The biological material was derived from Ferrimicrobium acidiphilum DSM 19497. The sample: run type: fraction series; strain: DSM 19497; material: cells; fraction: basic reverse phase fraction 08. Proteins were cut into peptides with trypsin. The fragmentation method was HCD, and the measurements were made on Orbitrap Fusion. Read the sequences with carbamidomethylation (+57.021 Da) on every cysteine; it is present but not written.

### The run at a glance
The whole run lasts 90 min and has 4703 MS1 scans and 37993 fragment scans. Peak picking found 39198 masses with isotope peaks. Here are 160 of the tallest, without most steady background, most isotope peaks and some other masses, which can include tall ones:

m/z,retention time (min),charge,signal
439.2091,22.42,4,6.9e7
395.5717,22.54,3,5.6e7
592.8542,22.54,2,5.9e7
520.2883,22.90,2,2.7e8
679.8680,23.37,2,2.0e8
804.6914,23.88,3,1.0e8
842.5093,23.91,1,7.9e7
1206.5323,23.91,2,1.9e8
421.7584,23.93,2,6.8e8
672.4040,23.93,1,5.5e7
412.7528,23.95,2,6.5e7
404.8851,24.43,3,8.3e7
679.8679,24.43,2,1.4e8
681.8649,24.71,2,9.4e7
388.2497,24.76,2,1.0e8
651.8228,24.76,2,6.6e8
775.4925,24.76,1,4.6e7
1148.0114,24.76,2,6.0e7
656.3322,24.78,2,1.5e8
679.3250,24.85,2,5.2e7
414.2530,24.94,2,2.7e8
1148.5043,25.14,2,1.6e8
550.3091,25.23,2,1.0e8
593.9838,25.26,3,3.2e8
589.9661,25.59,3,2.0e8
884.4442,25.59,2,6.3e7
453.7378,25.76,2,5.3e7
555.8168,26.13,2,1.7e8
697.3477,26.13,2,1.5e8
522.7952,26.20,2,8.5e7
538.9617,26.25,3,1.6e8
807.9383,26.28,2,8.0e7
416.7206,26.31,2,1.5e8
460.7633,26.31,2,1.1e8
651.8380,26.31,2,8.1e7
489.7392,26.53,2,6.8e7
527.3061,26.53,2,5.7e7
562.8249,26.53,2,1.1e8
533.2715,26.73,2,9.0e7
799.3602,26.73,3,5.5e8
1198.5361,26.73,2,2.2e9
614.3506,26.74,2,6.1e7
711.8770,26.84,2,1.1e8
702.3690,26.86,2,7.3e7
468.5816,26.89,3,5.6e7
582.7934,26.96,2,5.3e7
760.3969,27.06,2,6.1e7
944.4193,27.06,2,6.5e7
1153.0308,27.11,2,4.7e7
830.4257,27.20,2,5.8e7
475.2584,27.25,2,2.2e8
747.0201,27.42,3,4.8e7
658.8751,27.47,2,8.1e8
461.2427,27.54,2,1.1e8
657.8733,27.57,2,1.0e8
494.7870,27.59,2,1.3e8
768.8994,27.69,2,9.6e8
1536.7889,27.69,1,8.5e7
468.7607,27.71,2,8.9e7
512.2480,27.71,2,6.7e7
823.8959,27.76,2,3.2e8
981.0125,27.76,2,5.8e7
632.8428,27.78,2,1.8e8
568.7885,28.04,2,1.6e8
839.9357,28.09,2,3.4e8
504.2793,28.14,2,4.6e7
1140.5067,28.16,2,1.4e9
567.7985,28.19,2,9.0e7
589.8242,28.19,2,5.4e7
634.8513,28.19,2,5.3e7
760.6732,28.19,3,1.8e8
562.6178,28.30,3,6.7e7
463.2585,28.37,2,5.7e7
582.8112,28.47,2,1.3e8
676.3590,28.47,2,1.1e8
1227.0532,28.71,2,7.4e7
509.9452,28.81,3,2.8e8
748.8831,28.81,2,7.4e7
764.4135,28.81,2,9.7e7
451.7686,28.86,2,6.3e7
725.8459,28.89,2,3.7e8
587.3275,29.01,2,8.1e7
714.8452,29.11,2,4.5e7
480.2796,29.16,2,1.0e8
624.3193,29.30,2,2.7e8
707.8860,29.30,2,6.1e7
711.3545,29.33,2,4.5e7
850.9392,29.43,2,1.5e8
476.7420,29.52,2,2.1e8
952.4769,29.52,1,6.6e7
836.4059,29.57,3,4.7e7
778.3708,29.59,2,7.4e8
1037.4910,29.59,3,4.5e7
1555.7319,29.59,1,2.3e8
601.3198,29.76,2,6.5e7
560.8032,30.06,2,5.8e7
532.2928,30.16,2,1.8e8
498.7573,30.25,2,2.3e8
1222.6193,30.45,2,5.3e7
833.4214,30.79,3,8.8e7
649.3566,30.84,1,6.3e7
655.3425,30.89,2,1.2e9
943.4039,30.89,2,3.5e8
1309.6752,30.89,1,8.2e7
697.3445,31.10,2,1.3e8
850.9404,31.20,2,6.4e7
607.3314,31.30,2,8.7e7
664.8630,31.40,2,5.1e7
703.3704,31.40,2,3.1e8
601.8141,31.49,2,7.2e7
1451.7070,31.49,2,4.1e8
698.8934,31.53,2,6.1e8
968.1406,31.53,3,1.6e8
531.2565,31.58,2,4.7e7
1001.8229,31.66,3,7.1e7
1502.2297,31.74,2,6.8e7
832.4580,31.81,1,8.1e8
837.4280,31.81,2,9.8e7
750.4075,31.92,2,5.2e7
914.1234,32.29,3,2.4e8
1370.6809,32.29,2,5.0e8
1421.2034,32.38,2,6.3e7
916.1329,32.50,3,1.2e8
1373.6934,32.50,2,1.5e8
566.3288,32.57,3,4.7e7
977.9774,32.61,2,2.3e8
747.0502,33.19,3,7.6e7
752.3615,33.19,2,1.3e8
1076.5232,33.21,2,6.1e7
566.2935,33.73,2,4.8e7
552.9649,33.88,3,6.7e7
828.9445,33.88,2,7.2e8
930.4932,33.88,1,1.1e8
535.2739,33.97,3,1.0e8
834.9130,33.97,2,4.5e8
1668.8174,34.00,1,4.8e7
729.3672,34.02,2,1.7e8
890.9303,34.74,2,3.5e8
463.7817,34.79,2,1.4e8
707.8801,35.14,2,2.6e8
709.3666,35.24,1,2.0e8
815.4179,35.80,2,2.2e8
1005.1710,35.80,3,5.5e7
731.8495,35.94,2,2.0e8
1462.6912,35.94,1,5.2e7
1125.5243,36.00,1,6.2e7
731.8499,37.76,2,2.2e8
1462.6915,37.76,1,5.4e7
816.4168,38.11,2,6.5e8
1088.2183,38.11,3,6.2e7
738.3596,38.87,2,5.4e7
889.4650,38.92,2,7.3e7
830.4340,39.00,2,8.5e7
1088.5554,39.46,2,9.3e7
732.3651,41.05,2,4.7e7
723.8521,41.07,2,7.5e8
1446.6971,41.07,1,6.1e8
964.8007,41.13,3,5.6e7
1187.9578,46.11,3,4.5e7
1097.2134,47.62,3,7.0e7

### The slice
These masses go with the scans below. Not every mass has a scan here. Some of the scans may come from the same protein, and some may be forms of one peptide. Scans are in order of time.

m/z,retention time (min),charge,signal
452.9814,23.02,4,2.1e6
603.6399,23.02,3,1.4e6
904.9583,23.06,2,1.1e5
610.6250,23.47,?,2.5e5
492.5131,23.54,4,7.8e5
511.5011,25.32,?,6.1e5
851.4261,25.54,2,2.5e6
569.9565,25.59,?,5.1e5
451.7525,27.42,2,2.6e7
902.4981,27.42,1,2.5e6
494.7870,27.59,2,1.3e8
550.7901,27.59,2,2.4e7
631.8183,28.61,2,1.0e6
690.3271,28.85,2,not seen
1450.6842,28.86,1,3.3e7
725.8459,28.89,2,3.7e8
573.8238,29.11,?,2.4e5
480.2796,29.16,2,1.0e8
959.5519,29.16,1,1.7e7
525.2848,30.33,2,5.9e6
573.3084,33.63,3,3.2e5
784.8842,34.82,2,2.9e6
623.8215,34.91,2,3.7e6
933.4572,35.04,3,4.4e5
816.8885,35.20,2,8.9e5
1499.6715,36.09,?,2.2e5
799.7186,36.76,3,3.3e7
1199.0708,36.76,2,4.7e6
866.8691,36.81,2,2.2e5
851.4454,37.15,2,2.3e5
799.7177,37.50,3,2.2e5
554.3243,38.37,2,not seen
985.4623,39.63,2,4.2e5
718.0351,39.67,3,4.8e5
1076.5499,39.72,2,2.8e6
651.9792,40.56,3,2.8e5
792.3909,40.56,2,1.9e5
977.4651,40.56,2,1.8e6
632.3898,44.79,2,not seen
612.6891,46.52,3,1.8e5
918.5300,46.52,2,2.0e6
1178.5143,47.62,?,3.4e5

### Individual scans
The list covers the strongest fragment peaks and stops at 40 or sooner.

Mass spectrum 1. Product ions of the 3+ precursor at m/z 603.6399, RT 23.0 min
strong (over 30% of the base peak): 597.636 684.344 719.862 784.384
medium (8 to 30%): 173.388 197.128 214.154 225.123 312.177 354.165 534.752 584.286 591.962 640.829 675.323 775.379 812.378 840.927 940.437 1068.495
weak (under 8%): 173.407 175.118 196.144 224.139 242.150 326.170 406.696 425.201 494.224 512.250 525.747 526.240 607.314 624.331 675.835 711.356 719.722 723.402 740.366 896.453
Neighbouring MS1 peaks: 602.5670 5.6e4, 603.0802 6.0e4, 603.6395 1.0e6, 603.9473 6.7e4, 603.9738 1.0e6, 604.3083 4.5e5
Annotation: y1 at 175.118, y2 at 312.177, y5 at 675.323, y6 at 812.378, y6++ at 406.696, y7 at 940.437, y8 at 1068.495, y8++ at 534.752, y9++ at 584.286, y10++ at 640.829, y11++ at 684.344, y12++ at 719.862, y13++ at 784.384, y14++ at 840.927, b2 at 242.150, y8-H2O++ at 525.747, y8-NH3++ at 526.240, y13-H2O++ at 775.379, b2-H2O at 224.139, b2-NH3 at 225.123, b3-NH3 at 354.165, b4-NH3 at 425.201, b6-H2O at 624.331, b7-H2O at 723.402, b13-H2O++ at 740.366, a2 at 214.154, prec-H2O+++ at 597.636
Peptide matches:
1. QLEASLVQQHYAEHR: 99%
From: Nucleoside diphosphate kinase (ndk, A0A0D8FYY3)

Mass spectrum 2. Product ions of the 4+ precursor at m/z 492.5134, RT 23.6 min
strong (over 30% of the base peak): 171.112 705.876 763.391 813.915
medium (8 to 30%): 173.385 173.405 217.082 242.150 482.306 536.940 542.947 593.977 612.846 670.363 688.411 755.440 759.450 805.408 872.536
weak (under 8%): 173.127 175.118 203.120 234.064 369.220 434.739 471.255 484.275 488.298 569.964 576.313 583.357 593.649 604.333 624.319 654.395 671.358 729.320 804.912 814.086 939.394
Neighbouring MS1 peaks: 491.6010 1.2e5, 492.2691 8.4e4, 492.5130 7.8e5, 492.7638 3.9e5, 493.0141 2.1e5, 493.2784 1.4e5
Annotation: y1 at 175.118, y4 at 488.298, y6 at 688.411, y7 at 759.450, y8 at 872.536, y11++ at 612.846, y12++ at 670.363, y13++ at 705.876, y14++ at 763.391, y15++ at 813.915, y15+++ at 542.947, b2 at 171.112, b3 at 242.150, y11-NH3++ at 604.333, y15-H2O++ at 804.912, y15-NH3++ at 805.408, int. TD at 217.082
Peptide matches:
1. AVAVTDADQSHLASIANKR: 99%
From: N-acetylmuramoyl-L-alanine amidase CwlA (cwlA, A0A0D8FU26)

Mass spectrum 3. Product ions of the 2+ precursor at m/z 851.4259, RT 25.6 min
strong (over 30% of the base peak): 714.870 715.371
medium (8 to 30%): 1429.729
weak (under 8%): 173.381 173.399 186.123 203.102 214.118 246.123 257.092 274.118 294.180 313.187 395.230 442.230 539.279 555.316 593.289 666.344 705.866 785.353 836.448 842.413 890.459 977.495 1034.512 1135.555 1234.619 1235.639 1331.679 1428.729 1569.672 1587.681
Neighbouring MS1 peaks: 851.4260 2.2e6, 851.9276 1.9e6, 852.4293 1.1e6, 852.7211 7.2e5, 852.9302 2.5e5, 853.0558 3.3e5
Annotation: y7 at 593.289, y10 at 890.459, y11 at 977.495, y12 at 1034.512, y13 at 1135.555, y14 at 1234.619, y15 at 1331.679, y15++ at 666.344, y16 at 1428.729, y16++ at 714.870, b2 at 274.118, y16-H2O++ at 705.866, a2 at 246.123, prec-H2O++ at 842.413, int. PPV at 294.180, int. PPVT at 395.230, int. PVTGS at 442.230, int. PPVTGS at 539.279, y16++ isotope at 715.371, y16 isotope at 1429.729
Peptide matches:
1. AW[+15.9949]PPVTGSPTVSGGASSK: 40%
From: Lipoprotein with Yx(FWY)xxD motif (FEAC_16380, A0A0D8FTF1), if the peptide is right

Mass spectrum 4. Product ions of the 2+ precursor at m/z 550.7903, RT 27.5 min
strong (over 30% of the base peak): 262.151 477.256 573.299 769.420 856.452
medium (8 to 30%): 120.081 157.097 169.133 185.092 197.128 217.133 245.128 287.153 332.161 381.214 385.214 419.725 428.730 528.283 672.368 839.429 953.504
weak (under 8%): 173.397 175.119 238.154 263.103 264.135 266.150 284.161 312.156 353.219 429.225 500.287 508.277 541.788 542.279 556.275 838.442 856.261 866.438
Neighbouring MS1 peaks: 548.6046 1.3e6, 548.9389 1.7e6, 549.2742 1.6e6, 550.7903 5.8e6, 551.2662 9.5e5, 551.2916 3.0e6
Annotation: y1 at 175.119, y2 at 262.151, y5 at 573.299, y5++ at 287.153, y6 at 672.368, y7 at 769.420, y7++ at 385.214, y8 at 856.452, y8++ at 428.730, y9 at 953.504, y9++ at 477.256, b2 at 245.128, b3 at 332.161, b5 at 528.283, b8 at 839.429, y5-NH3 at 556.275, y8-H2O at 838.442, y8-H2O++ at 419.725, a2 at 217.133, a5 at 500.287, prec-H2O++ at 541.788, prec-NH3++ at 542.279, int. PS-CO at 157.097, int. PV-CO at 169.133, int. PS at 185.092, int. PV at 197.128, int. SPV-H2O at 266.150, int. SPV at 284.161, int. PVD at 312.156, int. PSPV at 381.214, int. PVPVD at 508.277, imm. F at 120.081
Peptide matches:
1. FPSPVPVDSR: 99%
From: Putative enoyl-CoA hydratase 1 (FEAC_13640, A0A0D8FX69)

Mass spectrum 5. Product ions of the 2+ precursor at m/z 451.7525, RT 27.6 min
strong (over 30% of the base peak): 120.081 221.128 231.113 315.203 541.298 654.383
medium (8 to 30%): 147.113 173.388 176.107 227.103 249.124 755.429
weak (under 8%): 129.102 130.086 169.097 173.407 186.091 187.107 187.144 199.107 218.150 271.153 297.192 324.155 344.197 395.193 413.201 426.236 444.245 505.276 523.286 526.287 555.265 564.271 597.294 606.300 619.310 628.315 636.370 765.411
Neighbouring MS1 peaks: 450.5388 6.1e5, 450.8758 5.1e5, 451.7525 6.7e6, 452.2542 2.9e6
Annotation: y1 at 147.113, y2 at 218.150, y3 at 315.203, y4 at 444.245, y5 at 541.298, y5++ at 271.153, y6 at 654.383, y7 at 755.429, b2 at 249.124, y1-H2O at 129.102, y1-NH3 at 130.086, y3-H2O at 297.192, y4-H2O at 426.236, y5-H2O at 523.286, y6-H2O at 636.370, b2-H2O at 231.113, b3-H2O at 344.197, a2 at 221.128, int. PA at 169.097, int. PE-CO at 199.107, int. PE at 227.103, int. PEP at 324.155, int. PEPA at 395.193, imm. F at 120.081
Peptide matches:
1. FTIPEPAK: 99%
From: Uncharacterized protein (FEAC_03980, A0A0D8FWI7)

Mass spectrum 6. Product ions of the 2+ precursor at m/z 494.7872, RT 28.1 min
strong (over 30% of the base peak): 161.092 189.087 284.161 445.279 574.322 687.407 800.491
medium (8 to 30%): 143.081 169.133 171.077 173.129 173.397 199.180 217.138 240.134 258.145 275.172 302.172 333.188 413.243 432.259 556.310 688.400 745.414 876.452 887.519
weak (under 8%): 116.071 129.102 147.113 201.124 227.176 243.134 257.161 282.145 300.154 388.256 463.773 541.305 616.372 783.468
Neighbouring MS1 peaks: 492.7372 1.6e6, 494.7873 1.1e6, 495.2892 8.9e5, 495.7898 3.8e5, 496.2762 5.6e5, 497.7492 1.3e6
Annotation: no assignments
Peptide matches: no peptide assigned

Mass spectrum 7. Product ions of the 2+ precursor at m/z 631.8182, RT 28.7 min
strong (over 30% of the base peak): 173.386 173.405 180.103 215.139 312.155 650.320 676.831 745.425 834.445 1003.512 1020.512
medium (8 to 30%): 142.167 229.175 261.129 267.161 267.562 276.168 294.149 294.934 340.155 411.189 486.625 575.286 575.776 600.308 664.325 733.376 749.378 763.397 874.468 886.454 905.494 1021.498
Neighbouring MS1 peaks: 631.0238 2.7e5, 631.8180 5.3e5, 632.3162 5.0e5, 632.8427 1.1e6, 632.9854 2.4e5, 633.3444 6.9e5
Annotation: y2 at 294.149, y5 at 650.320, y6 at 763.397, y7 at 834.445, y8 at 905.494, y9 at 1020.512, b3-H2O at 340.155, b4-H2O at 411.189, a2 at 215.139
Peptide matches:
1. ELDAAIDQIM[+15.9949]K: 99%
From: Haloacetate dehalogenase H-2 (dehH2, A0A0D8FWP7)

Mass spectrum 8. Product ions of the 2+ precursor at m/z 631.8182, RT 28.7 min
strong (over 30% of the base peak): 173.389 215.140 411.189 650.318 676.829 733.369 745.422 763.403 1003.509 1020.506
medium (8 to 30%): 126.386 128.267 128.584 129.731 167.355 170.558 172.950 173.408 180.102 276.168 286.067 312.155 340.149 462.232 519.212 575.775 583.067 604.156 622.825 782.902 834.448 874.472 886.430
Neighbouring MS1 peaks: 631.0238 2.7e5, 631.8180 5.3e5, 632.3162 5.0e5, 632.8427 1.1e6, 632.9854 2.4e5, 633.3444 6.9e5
Same precursor as scan 7 and at about the same time. Recurring here: that scan's y5, y6, y7 and y9.
Annotation: y5 at 650.318, y6 at 763.403, y7 at 834.448, y9 at 1020.506, b3-H2O at 340.149, b4-H2O at 411.189, a2 at 215.140, prec-H2O++ at 622.825
Peptide matches:
1. ELDAAIDQIM[+15.9949]K: 90%
From: Haloacetate dehalogenase H-2 (dehH2, A0A0D8FWP7)

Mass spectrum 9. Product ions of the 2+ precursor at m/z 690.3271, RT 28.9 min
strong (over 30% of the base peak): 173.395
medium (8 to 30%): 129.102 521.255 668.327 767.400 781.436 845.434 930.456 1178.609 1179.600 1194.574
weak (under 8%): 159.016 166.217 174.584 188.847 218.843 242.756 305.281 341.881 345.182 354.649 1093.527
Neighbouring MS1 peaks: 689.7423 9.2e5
Annotation: y5 at 521.255, y6 at 668.327, y7 at 767.400, y8 at 930.456, y9 at 1093.527, y10 at 1194.574, y1-H2O at 129.102, y3-H2O at 345.182
Peptide matches:
1. GQTYYVFTGDTK: 99%
From: Lipoprotein with Yx(FWY)xxD motif (FEAC_16380, A0A0D8FTF1)

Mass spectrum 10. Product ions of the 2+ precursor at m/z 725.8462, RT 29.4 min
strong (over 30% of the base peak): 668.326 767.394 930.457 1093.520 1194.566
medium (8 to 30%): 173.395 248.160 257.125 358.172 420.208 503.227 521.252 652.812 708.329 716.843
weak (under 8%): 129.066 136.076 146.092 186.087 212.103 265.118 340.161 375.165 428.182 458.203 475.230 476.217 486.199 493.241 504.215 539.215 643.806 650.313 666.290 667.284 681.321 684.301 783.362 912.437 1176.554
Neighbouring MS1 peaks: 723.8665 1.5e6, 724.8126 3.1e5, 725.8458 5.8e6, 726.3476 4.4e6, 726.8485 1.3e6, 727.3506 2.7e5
Against scan 9, this peptide measures about 71.04 Da heavier. The peaks in common include that scan's y5, y6, y7, y8, y9 and y10.
Annotation: y2 at 248.160, y4 at 420.208, y5 at 521.252, y6 at 668.326, y7 at 767.394, y8 at 930.457, y9 at 1093.520, y10 at 1194.566, b2 at 129.066, b3 at 257.125, b4 at 358.172, b6 at 684.301, b7 at 783.362, y6-H2O at 650.313, y10-H2O at 1176.554, y11-H2O++ at 652.812, y12-H2O++ at 681.321, b4-H2O at 340.161, b5-H2O at 503.227, b5-NH3 at 504.215, b6-H2O at 666.290, prec-H2O++ at 716.843, int. GQ at 186.087, int. TY at 265.118, int. TYY at 428.182, imm. Y at 136.076
Peptide matches:
1. AGQTYYVFTGDTK: 99%
From: Lipoprotein with Yx(FWY)xxD motif (FEAC_16380, A0A0D8FTF1)

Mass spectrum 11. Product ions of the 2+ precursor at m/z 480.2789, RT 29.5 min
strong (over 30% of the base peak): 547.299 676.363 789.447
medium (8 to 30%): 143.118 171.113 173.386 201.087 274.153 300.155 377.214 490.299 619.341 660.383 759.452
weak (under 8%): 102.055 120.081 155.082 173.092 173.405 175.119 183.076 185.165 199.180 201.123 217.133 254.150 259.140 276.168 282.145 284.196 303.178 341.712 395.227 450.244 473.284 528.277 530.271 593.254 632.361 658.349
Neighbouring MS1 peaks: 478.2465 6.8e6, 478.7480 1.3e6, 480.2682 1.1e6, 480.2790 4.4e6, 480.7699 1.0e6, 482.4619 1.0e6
Annotation: y1 at 175.119, y2 at 276.168, y3 at 377.214, y4 at 490.299, y5 at 619.341, y6 at 676.363, y7 at 789.447, y7++ at 395.227, b2 at 171.113, b3 at 284.196, y2-NH3 at 259.140, y6-H2O at 658.349, a2 at 143.118, int. IGE-H2O at 282.145, int. IGE at 300.155, imm. E at 102.055
Peptide matches:
1. GLIGEITTR: 99%
From: Nucleoside diphosphate kinase (ndk, A0A0D8FYY3)

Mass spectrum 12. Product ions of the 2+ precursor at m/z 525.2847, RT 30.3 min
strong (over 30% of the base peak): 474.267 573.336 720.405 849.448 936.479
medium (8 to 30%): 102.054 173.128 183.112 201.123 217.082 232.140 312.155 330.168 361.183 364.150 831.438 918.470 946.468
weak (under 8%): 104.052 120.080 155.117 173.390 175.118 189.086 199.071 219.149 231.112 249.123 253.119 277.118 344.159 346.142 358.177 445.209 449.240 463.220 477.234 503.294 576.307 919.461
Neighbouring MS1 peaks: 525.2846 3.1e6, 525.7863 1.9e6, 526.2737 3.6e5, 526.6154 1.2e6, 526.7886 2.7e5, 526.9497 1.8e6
Annotation: y1 at 175.118, y2 at 232.140, y3 at 361.183, y4 at 474.267, y5 at 573.336, y6 at 720.405, y7 at 849.448, y8 at 936.479, b2 at 201.123, b3 at 330.168, b4 at 477.234, b5 at 576.307, y3-NH3 at 344.159, y7-H2O at 831.438, y8-H2O at 918.470, y8-NH3 at 919.461, b2-H2O at 183.112, b3-H2O at 312.155, a2 at 173.128, a4 at 449.240, int. SE-CO at 189.086, int. SE-H2O at 199.071, int. SE at 217.082, int. EF-CO at 249.123, int. EF at 277.118, int. SEF-H2O at 346.142, int. SEF at 364.150, int. SEFV at 463.220, imm. E at 102.054, imm. F at 120.080
Peptide matches:
1. LSEFVLEGR: 99%
From: ACR (FEAC_08000, A0A0D8FW91)

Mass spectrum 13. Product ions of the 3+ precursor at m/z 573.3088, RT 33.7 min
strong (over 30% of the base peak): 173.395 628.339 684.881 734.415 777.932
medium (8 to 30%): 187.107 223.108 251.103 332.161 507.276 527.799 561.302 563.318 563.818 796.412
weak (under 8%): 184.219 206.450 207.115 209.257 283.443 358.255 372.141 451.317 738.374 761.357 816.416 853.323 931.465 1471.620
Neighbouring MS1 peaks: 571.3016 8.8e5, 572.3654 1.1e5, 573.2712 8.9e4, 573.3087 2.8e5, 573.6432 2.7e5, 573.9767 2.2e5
Annotation: y8++ at 507.276, y9++ at 563.818, y10++ at 628.339, y11++ at 684.881, y12++ at 734.415, y13++ at 777.932, b2 at 251.103, b3-H2O at 332.161, b7-H2O at 816.416, a2 at 223.108, int. SV at 187.107
Peptide matches:
1. YSVLELEEPRDLVR: 90%
From: Adenosylcobinamide kinase (cobP, A0A0D8FUV9)

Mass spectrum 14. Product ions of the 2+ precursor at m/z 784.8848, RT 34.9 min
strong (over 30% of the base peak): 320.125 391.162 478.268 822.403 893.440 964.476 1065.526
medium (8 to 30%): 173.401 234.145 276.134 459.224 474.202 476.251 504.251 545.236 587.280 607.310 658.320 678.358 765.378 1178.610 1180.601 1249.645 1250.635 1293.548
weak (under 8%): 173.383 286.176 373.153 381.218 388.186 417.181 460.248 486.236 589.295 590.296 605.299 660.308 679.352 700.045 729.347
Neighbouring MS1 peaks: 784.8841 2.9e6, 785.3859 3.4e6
Annotation: y2 at 234.145, y3 at 381.218, y4 at 478.268, y5 at 607.310, y7 at 765.378, y8 at 822.403, y9 at 893.440, y10 at 964.476, y11 at 1065.526, y12 at 1178.610, y13 at 1249.645, b3 at 320.125, b4 at 391.162, b5 at 504.251, b6 at 605.299, y5-H2O at 589.295, b4-H2O at 373.153, b5-H2O at 486.236, b6-H2O at 587.280, b7-H2O at 658.320, a5 at 476.251, int. GFA at 276.134, int. ALT at 286.176
Peptide matches:
1. DGFALTAAGSAEPFSK: 99%
From: Haloacetate dehalogenase H-2 (dehH2, A0A0D8FWP7)

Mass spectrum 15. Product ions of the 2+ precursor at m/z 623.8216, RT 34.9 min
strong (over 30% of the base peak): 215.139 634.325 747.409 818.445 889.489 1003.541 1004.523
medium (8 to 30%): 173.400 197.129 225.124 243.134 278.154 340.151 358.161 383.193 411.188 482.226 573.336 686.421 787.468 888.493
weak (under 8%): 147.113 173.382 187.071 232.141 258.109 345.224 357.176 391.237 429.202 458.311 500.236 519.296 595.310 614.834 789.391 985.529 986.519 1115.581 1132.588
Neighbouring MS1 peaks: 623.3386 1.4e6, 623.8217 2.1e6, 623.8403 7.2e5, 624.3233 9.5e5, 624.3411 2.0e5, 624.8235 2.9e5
Relative to scan 7, this peptide measures about 15.99 Da lighter. Moved by the same mass: that scan's y2 to 278.154, y5 to 634.325, y6 to 747.409, y7 to 818.445, y8 to 889.489.
Annotation: y1 at 147.113, y2 at 278.154, y3 at 391.237, y4 at 519.296, y5 at 634.325, y6 at 747.409, y7 at 818.445, y8 at 889.489, b2 at 243.134, b3 at 358.161, b4 at 429.202, b5 at 500.236, b2-H2O at 225.124, b3-H2O at 340.151, b4-H2O at 411.188, b5-H2O at 482.226, b6-H2O at 595.310, a2 at 215.139, int. DA at 187.071, int. DAA at 258.109, int. IDQ at 357.176
Peptide matches:
1. ELDAAIDQIMK: 99%
From: Haloacetate dehalogenase H-2 (dehH2, A0A0D8FWP7)

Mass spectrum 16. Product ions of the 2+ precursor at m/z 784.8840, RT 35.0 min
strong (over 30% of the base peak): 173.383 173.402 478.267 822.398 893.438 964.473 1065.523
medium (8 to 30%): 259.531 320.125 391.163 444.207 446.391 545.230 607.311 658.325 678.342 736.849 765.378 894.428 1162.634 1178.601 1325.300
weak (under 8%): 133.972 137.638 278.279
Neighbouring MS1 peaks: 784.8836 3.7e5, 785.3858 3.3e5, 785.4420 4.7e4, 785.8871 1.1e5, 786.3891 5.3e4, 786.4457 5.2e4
The same precursor as scan 14 and at about the same time. Shared peaks include that scan's y4, y5, y7, y8, y9, y10, y11 and y12.
Annotation: y4 at 478.267, y5 at 607.311, y6 at 678.342, y7 at 765.378, y8 at 822.398, y9 at 893.438, y10 at 964.473, y11 at 1065.523, y12 at 1178.601, b3 at 320.125, b4 at 391.163, b7-H2O at 658.325
Peptide matches:
1. DGFALTAAGSAEPFSK: 99%
From: Haloacetate dehalogenase H-2 (dehH2, A0A0D8FWP7)

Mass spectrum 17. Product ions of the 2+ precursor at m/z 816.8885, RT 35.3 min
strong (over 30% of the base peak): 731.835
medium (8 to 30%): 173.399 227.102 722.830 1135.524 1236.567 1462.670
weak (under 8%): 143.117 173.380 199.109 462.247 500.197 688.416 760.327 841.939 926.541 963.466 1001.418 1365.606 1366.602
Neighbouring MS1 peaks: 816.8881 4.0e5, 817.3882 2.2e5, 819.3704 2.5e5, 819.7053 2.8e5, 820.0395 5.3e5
Annotation: y3 at 462.247, y5 at 688.416, y7 at 963.466, y9 at 1135.524, y10 at 1236.567, y11 at 1365.606, y12 at 1462.670, y12++ at 731.835, y12-H2O++ at 722.830, a2 at 143.117, int. PE-CO at 199.109, int. PE at 227.102, int. PETGD at 500.197, y11 isotope at 1366.602
Peptide matches:
1. GIPETGDCDLITWR: 99%
From: N-acetylmuramoyl-L-alanine amidase CwlA (cwlA, A0A0D8FU26)

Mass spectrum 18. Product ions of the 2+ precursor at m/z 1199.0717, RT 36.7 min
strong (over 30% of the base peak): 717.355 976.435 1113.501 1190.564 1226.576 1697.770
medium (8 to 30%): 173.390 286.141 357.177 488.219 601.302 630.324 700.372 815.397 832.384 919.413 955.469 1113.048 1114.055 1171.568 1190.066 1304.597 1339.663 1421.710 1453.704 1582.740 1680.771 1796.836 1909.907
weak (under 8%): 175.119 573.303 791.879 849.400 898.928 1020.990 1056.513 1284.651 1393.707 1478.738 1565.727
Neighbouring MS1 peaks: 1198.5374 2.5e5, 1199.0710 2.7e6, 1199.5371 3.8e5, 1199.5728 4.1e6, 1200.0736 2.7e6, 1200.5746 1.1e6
Annotation: y1 at 175.119, y6 at 630.324, y7 at 717.355, y8 at 832.384, y9 at 919.413, y10 at 976.435, y11 at 1113.501, y12 at 1226.576, y13 at 1339.663, y14 at 1453.704, y15 at 1582.740, y15++ at 791.879, y16 at 1697.770, y16++ at 849.400, y17 at 1796.836, y17++ at 898.928, y18 at 1909.907, y18++ at 955.469, y19++ at 1020.990, y20++ at 1056.513, y21++ at 1113.048, b3 at 286.141, b4 at 357.177, b5 at 488.219, b6 at 601.302, b7 at 700.372, b8 at 815.397, b11 at 1171.568, b12 at 1284.651, b13 at 1421.710, b14 at 1478.738, y15-NH3 at 1565.727, prec-H2O++ at 1190.066, prec-NH3++ at 1190.564
Peptide matches:
1. GDLAMLVDENLIHGSDSPASAER: 99%
From: Nucleoside diphosphate kinase (ndk, A0A0D8FYY3)

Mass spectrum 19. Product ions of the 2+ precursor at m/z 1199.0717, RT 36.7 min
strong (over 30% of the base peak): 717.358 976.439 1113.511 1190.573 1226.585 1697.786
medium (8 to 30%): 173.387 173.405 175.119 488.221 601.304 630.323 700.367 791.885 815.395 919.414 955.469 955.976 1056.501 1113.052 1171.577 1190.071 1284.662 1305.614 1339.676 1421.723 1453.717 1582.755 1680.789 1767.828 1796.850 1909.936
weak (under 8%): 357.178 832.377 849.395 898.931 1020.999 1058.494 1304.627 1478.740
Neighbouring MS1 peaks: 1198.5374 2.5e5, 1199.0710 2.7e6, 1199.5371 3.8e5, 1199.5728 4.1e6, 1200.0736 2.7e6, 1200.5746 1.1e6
The same precursor as scan 18 and at about the same time. Shared peaks include that scan's y16++, y17, y17++, y18, y18++, y19++, y20++ and y21++.
Annotation: y1 at 175.119, y6 at 630.323, y7 at 717.358, y8 at 832.377, y9 at 919.414, y10 at 976.439, y11 at 1113.511, y12 at 1226.585, y13 at 1339.676, y14 at 1453.717, y15 at 1582.755, y15++ at 791.885, y16 at 1697.786, y16++ at 849.395, y17 at 1796.850, y17++ at 898.931, y18 at 1909.936, y18++ at 955.469, y19++ at 1020.999, y20++ at 1056.501, y21++ at 1113.052, b4 at 357.178, b5 at 488.221, b6 at 601.304, b7 at 700.367, b8 at 815.395, b10 at 1058.494, b11 at 1171.577, b12 at 1284.662, b13 at 1421.723, b14 at 1478.740, b16 at 1680.789, b17 at 1767.828, prec-H2O++ at 1190.071, prec-NH3++ at 1190.573, y18++ isotope at 955.976
Peptide matches:
1. GDLAMLVDENLIHGSDSPASAER: 99%
From: Nucleoside diphosphate kinase (ndk, A0A0D8FYY3)

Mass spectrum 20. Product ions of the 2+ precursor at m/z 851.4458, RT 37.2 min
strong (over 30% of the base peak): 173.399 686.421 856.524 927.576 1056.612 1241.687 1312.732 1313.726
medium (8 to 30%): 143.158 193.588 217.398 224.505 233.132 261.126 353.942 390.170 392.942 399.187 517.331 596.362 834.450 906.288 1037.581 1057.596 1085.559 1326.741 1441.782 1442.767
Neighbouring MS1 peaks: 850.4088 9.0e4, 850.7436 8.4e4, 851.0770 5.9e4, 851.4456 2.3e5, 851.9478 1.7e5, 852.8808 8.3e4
Annotation: y6 at 686.421, y8 at 856.524, y9 at 927.576, y10 at 1056.612, y12 at 1241.687, y13 at 1312.732, y14 at 1441.782, b2 at 261.126, b3 at 390.170, a2 at 233.132, y13 isotope at 1313.726
Peptide matches:
1. M[+15.9949]IEAGQEAGIAVDLLR: 90%
From: Peptidase family S51 (FEAC_03660, A0A0D8FXJ7)

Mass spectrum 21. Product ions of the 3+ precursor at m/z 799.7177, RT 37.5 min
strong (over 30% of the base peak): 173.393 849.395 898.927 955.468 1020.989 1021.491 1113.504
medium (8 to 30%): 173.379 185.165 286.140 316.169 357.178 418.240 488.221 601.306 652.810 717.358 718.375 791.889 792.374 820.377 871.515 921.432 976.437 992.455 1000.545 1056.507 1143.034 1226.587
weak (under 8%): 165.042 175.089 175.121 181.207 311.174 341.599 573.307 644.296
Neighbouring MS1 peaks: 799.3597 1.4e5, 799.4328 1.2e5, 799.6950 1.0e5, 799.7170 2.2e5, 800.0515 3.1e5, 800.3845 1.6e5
The same neutral mass as scan 18, at another charge. The peaks in common include scan 18's y11, y12, y15++, y16++, y17++, y18++, y19++ and y20++.
Annotation: y1 at 175.121, y7 at 717.358, y10 at 976.437, y11 at 1113.504, y12 at 1226.587, y15++ at 791.889, y16++ at 849.395, y17++ at 898.927, y18++ at 955.468, y19++ at 1020.989, y20++ at 1056.507, b3 at 286.140, b4 at 357.178, b5 at 488.221, b6 at 601.306, a6 at 573.307, int. LAM at 316.169, y19++ isotope at 1021.491
Peptide matches:
1. GDLAMLVDENLIHGSDSPASAER: 99%
From: Nucleoside diphosphate kinase (ndk, A0A0D8FYY3)

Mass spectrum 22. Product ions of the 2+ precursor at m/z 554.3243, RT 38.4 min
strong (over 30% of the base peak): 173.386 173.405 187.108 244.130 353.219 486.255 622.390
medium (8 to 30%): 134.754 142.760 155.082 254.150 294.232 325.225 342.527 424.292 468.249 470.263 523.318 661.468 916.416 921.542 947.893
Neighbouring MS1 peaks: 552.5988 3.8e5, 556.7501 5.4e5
Annotation: y2 at 187.108, y3 at 244.130, y5 at 486.255, b2 at 155.082, b3 at 254.150, b4 at 353.219, b7 at 622.390, b10 at 921.542, y5-H2O at 468.249, a4 at 325.225
Peptide matches:
1. GPVVVGIIEGPA: 99%
From: Nucleoside diphosphate kinase (ndk, A0A0D8FYY3)

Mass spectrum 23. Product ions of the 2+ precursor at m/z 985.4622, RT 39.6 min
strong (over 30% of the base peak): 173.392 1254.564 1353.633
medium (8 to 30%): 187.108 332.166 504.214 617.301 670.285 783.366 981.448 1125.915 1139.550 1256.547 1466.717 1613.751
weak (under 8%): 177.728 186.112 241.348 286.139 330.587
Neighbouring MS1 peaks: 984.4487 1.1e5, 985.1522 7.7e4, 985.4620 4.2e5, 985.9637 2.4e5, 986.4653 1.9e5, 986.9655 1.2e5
Annotation: y2 at 187.108, y7 at 670.285, y8 at 783.366, y12 at 1254.564, y13 at 1353.633, y14 at 1466.717, y15 at 1613.751, b3 at 286.139, b5 at 504.214, b6 at 617.301, int. LAM[+15.9949] at 332.166
Peptide matches:
1. GDLAM[+15.9949]LVDENLIHGSDSPA: 99%
From: Nucleoside diphosphate kinase (ndk, A0A0D8FYY3)

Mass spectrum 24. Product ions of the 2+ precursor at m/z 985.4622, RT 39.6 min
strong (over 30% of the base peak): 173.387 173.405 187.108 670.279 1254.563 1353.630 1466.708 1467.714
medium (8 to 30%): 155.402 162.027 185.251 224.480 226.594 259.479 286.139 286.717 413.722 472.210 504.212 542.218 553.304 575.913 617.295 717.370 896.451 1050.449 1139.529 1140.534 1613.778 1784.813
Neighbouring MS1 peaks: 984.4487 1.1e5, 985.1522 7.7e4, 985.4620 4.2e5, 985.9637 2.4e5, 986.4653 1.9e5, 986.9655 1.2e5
The same precursor as scan 23 and at about the same time. The peaks in common include that scan's b3, b5, b6, y2, y7, y12, y13 and y14.
Annotation: y2 at 187.108, y7 at 670.279, y9 at 896.451, y11 at 1139.529, y12 at 1254.563, y13 at 1353.630, y14 at 1466.708, b3 at 286.139, b5 at 504.212, b6 at 617.295, y11 isotope at 1140.534, y14 isotope at 1467.714
Peptide matches:
1. GDLAM[+15.9949]LVDENLIHGSDSPA: 99%
From: Nucleoside diphosphate kinase (ndk, A0A0D8FYY3)

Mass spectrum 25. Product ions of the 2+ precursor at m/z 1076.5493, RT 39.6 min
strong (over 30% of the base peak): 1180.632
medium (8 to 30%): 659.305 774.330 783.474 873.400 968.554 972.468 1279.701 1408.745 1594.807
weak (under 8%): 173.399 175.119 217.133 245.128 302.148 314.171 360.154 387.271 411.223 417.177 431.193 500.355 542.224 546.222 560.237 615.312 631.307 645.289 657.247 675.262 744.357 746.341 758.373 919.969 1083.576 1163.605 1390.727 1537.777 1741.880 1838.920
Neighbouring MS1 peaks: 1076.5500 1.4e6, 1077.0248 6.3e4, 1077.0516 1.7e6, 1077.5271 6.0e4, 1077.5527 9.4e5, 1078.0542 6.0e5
Annotation: y1 at 175.119, y3 at 387.271, y4 at 500.355, y7 at 783.474, y9 at 968.554, y10 at 1083.576, y11 at 1180.632, y12 at 1279.701, y13 at 1408.745, y14 at 1537.777, y15 at 1594.807, y16 at 1741.880, y17 at 1838.920, y17++ at 919.969, b3 at 314.171, b4 at 411.223, b6 at 615.312, b7 at 744.357, b8 at 873.400, b9 at 972.468, y11-NH3 at 1163.605, y13-H2O at 1390.727, int. PF-CO at 217.133, int. PF at 245.128, int. PFG at 302.148, int. DPF at 360.154, int. DPFG at 417.177, int. PFGE at 431.193, int. PFGEE at 560.237, int. PFGEEV at 659.305
Peptide matches:
1. VVDPFGEEVPDGQPGELLVR: 99%
From: Long-chain-fatty-acid--CoA ligase (lcfB1, A0A0D8FUR8)

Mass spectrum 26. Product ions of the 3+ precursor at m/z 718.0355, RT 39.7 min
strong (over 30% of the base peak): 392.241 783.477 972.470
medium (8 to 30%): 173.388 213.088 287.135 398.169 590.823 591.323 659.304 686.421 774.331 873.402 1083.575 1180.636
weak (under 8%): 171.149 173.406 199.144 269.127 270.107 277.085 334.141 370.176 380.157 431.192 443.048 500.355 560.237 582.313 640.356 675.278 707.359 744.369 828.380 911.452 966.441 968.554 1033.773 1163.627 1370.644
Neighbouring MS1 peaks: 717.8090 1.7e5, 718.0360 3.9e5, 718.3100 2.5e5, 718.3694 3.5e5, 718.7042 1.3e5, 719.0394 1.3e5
Same neutral mass as scan 25, at another charge and at about the same time. The peaks in common include that scan's b8, b9, y4, y7, y9, y10 and y11.
Annotation: y4 at 500.355, y6 at 686.421, y7 at 783.477, y7++ at 392.241, y9 at 968.554, y10 at 1083.575, y11 at 1180.636, y11++ at 590.823, y12++ at 640.356, b2 at 199.144, b8 at 873.402, b9 at 972.470, y11-NH3++ at 582.313, y17-NH3++ at 911.452, a2 at 171.149, int. DP at 213.088, int. PDG at 270.107, int. FGE at 334.141, int. PDGQ at 398.169, int. PFGE at 431.192, int. PFGEE at 560.237, int. PFGEEV at 659.304, y11++ isotope at 591.323
Peptide matches:
1. VVDPFGEEVPDGQPGELLVR: 90%
From: Long-chain-fatty-acid--CoA ligase (lcfB1, A0A0D8FUR8)

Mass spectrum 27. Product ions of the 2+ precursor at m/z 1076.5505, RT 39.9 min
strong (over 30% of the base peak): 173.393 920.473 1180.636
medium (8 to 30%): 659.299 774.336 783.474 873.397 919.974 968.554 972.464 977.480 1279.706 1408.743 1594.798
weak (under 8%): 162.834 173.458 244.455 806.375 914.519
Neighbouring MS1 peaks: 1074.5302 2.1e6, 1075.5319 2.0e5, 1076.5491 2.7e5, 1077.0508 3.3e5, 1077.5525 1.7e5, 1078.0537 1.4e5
Same neutral mass as scan 26, at another charge and at about the same time. The peaks in common include that scan's b8, b9, y7, y9 and y11.
Annotation: y7 at 783.474, y9 at 968.554, y11 at 1180.636, y12 at 1279.706, y13 at 1408.743, y15 at 1594.798, y17++ at 919.974, y18++ at 977.480, b8 at 873.397, b9 at 972.464, y17++ isotope at 920.473
Peptide matches:
1. VVDPFGEEVPDGQPGELLVR: 90%
From: Long-chain-fatty-acid--CoA ligase (lcfB1, A0A0D8FUR8)

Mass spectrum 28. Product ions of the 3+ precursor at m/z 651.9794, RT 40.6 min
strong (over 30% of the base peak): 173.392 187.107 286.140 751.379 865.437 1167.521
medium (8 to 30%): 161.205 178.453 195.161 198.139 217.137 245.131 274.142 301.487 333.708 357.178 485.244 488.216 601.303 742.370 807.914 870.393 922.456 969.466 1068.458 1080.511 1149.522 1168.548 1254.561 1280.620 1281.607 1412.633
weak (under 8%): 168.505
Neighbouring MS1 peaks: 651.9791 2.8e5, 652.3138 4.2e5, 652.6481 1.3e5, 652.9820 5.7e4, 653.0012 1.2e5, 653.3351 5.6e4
Relative to scan 23, the neutral mass is about 15.99 Da lighter. Recurring here: that scan's b3, y2 and y12. Moved by the same mass: that scan's b5 to 488.216, b6 to 601.303.
Annotation: y2 at 187.107, y3 at 274.142, y12 at 1254.561, b3 at 286.140, b4 at 357.178, b5 at 488.216, b6 at 601.303
Peptide matches:
1. GDLAMLVDENLIHGSDSPA: 90%
From: Nucleoside diphosphate kinase (ndk, A0A0D8FYY3)

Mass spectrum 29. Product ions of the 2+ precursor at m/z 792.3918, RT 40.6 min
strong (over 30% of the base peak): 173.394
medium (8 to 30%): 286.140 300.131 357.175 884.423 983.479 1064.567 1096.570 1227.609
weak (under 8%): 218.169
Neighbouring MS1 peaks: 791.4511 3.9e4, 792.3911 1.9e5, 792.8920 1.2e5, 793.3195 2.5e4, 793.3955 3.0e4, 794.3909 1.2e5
Compared with scan 28, the neutral mass is about 370.15 Da lighter. The two peak together, so the shorter may have broken off the longer in the ion source. Shared peaks include that scan's b3 and b4. Shifted by that mass: scan 28's y12 to 884.423 (y8 here).
Annotation: y3 at 300.131, y8 at 884.423, y9 at 983.479, y10 at 1096.570, y11 at 1227.609, b3 at 286.140, b4 at 357.175
Peptide matches:
1. GDLAMLVDENLIHGS: 90%
From: Nucleoside diphosphate kinase (ndk, A0A0D8FYY3)

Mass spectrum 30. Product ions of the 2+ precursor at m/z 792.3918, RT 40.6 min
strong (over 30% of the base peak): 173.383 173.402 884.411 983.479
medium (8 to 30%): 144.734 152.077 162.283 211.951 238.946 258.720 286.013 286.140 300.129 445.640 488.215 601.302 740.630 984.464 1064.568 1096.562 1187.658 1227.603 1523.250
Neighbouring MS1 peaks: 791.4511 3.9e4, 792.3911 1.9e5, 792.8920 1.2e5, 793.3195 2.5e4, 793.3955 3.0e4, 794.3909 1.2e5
Same precursor as scan 29 and at about the same time. Recurring here: scan 29's b3, y3, y8, y9, y10 and y11.
Annotation: y3 at 300.129, y8 at 884.411, y9 at 983.479, y10 at 1096.562, y11 at 1227.603, b3 at 286.140, b5 at 488.215, b6 at 601.302
Peptide matches:
1. GDLAMLVDENLIHGS: 90%
From: Nucleoside diphosphate kinase (ndk, A0A0D8FYY3)

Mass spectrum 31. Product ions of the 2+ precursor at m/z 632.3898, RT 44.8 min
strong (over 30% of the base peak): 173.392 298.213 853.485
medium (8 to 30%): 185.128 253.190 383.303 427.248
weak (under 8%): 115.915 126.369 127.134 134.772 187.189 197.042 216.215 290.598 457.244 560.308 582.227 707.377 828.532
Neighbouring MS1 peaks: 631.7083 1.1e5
Annotation: y3 at 457.244, y7 at 853.485, y7++ at 427.248, b2 at 185.128, b3 at 298.213, int. PLSVY at 560.308, int. PLSVYF at 707.377
Peptide matches:
1. LALIPLSVYFK: 90%
From: SsrA-binding protein (smpB, A0A0D8FUX3)

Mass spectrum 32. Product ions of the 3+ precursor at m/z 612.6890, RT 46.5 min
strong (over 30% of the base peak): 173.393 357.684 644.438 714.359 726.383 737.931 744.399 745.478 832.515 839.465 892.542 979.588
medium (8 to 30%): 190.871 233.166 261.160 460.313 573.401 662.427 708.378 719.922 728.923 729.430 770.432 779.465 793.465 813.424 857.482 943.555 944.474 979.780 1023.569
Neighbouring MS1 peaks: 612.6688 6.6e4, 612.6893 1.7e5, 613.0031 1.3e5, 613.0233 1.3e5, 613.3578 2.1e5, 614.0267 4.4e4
Annotation: y4 at 460.313, y5 at 573.401, y6 at 644.438, y7 at 745.478, y8 at 832.515, y9 at 979.588, y14++ at 737.931, b2 at 261.160, b7 at 744.399, b8 at 857.482, y14-H2O++ at 728.923, y14-NH3++ at 729.430, b7-H2O at 726.383, b8-H2O at 839.465, a2 at 233.166
Peptide matches:
1. IFTPPSTIFSTAITLVK: 99%
From: Putative aliphatic sulfonates transport permease protein SsuC (ssuC, A0A0D8FUH1)

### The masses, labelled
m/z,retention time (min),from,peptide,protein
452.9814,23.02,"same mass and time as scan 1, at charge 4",QLEASLVQQHYAEHR,ndk
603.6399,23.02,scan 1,QLEASLVQQHYAEHR,ndk
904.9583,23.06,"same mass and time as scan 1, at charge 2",QLEASLVQQHYAEHR,ndk
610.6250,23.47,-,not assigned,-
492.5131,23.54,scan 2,AVAVTDADQSHLASIANKR,cwlA
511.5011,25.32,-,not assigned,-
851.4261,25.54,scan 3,AW[+15.9949]PPVTGSPTVSGGASSK (only a guess),"Lipoprotein with Yx(FWY)xxD motif (A0A0D8FTF1), if the peptide is right"
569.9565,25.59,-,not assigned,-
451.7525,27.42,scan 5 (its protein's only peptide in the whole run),FTIPEPAK,Uncharacterized protein (A0A0D8FWI7) (rests on one peptide)
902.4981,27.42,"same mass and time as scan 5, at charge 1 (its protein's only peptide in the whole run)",FTIPEPAK,Uncharacterized protein (A0A0D8FWI7) (rests on one peptide)
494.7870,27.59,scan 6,not assigned,-
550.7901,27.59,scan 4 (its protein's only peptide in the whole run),FPSPVPVDSR,Putative enoyl-CoA hydratase 1 (A0A0D8FX69) (rests on one peptide)
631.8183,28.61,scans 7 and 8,ELDAAIDQIM[+15.9949]K,dehH2
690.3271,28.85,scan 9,GQTYYVFTGDTK,Lipoprotein with Yx(FWY)xxD motif (A0A0D8FTF1)
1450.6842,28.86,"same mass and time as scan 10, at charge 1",AGQTYYVFTGDTK,Lipoprotein with Yx(FWY)xxD motif (A0A0D8FTF1)
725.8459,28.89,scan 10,AGQTYYVFTGDTK,Lipoprotein with Yx(FWY)xxD motif (A0A0D8FTF1)
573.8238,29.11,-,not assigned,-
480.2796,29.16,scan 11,GLIGEITTR,ndk
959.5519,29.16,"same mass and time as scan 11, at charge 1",GLIGEITTR,ndk
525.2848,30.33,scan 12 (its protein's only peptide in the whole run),LSEFVLEGR,ACR (A0A0D8FW91) (rests on one peptide)
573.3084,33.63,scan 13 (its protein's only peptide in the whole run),YSVLELEEPRDLVR,cobP (rests on one peptide)
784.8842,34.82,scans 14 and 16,DGFALTAAGSAEPFSK,dehH2
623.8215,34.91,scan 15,ELDAAIDQIMK,dehH2
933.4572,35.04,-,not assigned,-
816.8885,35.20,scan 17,GIPETGDCDLITWR,cwlA
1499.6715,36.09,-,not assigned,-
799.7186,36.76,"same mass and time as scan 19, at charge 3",GDLAMLVDENLIHGSDSPASAER,ndk
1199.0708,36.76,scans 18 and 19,GDLAMLVDENLIHGSDSPASAER,ndk
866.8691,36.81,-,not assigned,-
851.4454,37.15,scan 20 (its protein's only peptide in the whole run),M[+15.9949]IEAGQEAGIAVDLLR,Peptidase family S51 (A0A0D8FXJ7) (rests on one peptide)
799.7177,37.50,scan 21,GDLAMLVDENLIHGSDSPASAER,ndk
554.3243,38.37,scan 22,GPVVVGIIEGPA,ndk
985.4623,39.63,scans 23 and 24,GDLAM[+15.9949]LVDENLIHGSDSPA,ndk
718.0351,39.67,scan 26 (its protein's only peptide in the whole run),VVDPFGEEVPDGQPGELLVR,lcfB1 (rests on one peptide)
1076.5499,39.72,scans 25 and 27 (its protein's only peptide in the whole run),VVDPFGEEVPDGQPGELLVR,lcfB1 (rests on one peptide)
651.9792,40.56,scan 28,GDLAMLVDENLIHGSDSPA,ndk
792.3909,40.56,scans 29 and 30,GDLAMLVDENLIHGS,ndk
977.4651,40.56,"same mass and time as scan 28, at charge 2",GDLAMLVDENLIHGSDSPA,ndk
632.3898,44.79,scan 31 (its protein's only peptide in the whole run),LALIPLSVYFK,smpB (rests on one peptide)
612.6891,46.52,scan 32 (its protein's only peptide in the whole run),IFTPPSTIFSTAITLVK,ssuC (rests on one peptide)
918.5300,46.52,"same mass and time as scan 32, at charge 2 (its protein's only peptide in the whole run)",IFTPPSTIFSTAITLVK,ssuC (rests on one peptide)
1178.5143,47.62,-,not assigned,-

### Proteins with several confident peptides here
- Scans 1, 11, 18, 19, 21, 22, 23, 24, 28, 29 and 30: 6 peptides of Nucleoside diphosphate kinase (ndk, A0A0D8FYY3). These scans cover residues 16-24, 39-53, 68-79 and 104-126 of its 138 residues.
- Scans 2 and 17: 2 peptides of N-acetylmuramoyl-L-alanine amidase CwlA (cwlA, A0A0D8FU26). These scans cover residues 51-64 and 200-218 of its 322 residues.
- Scans 7, 8, 14, 15 and 16: 2 peptides of Haloacetate dehalogenase H-2 (dehH2, A0A0D8FWP7). These scans cover residues 44-59 and 77-87 of its 221 residues.
- Scans 9 and 10: 2 peptides of Lipoprotein with Yx(FWY)xxD motif (FEAC_16380, A0A0D8FTF1). These scans cover residues 64-76 of its 194 residues. Scan 3 may belong here too.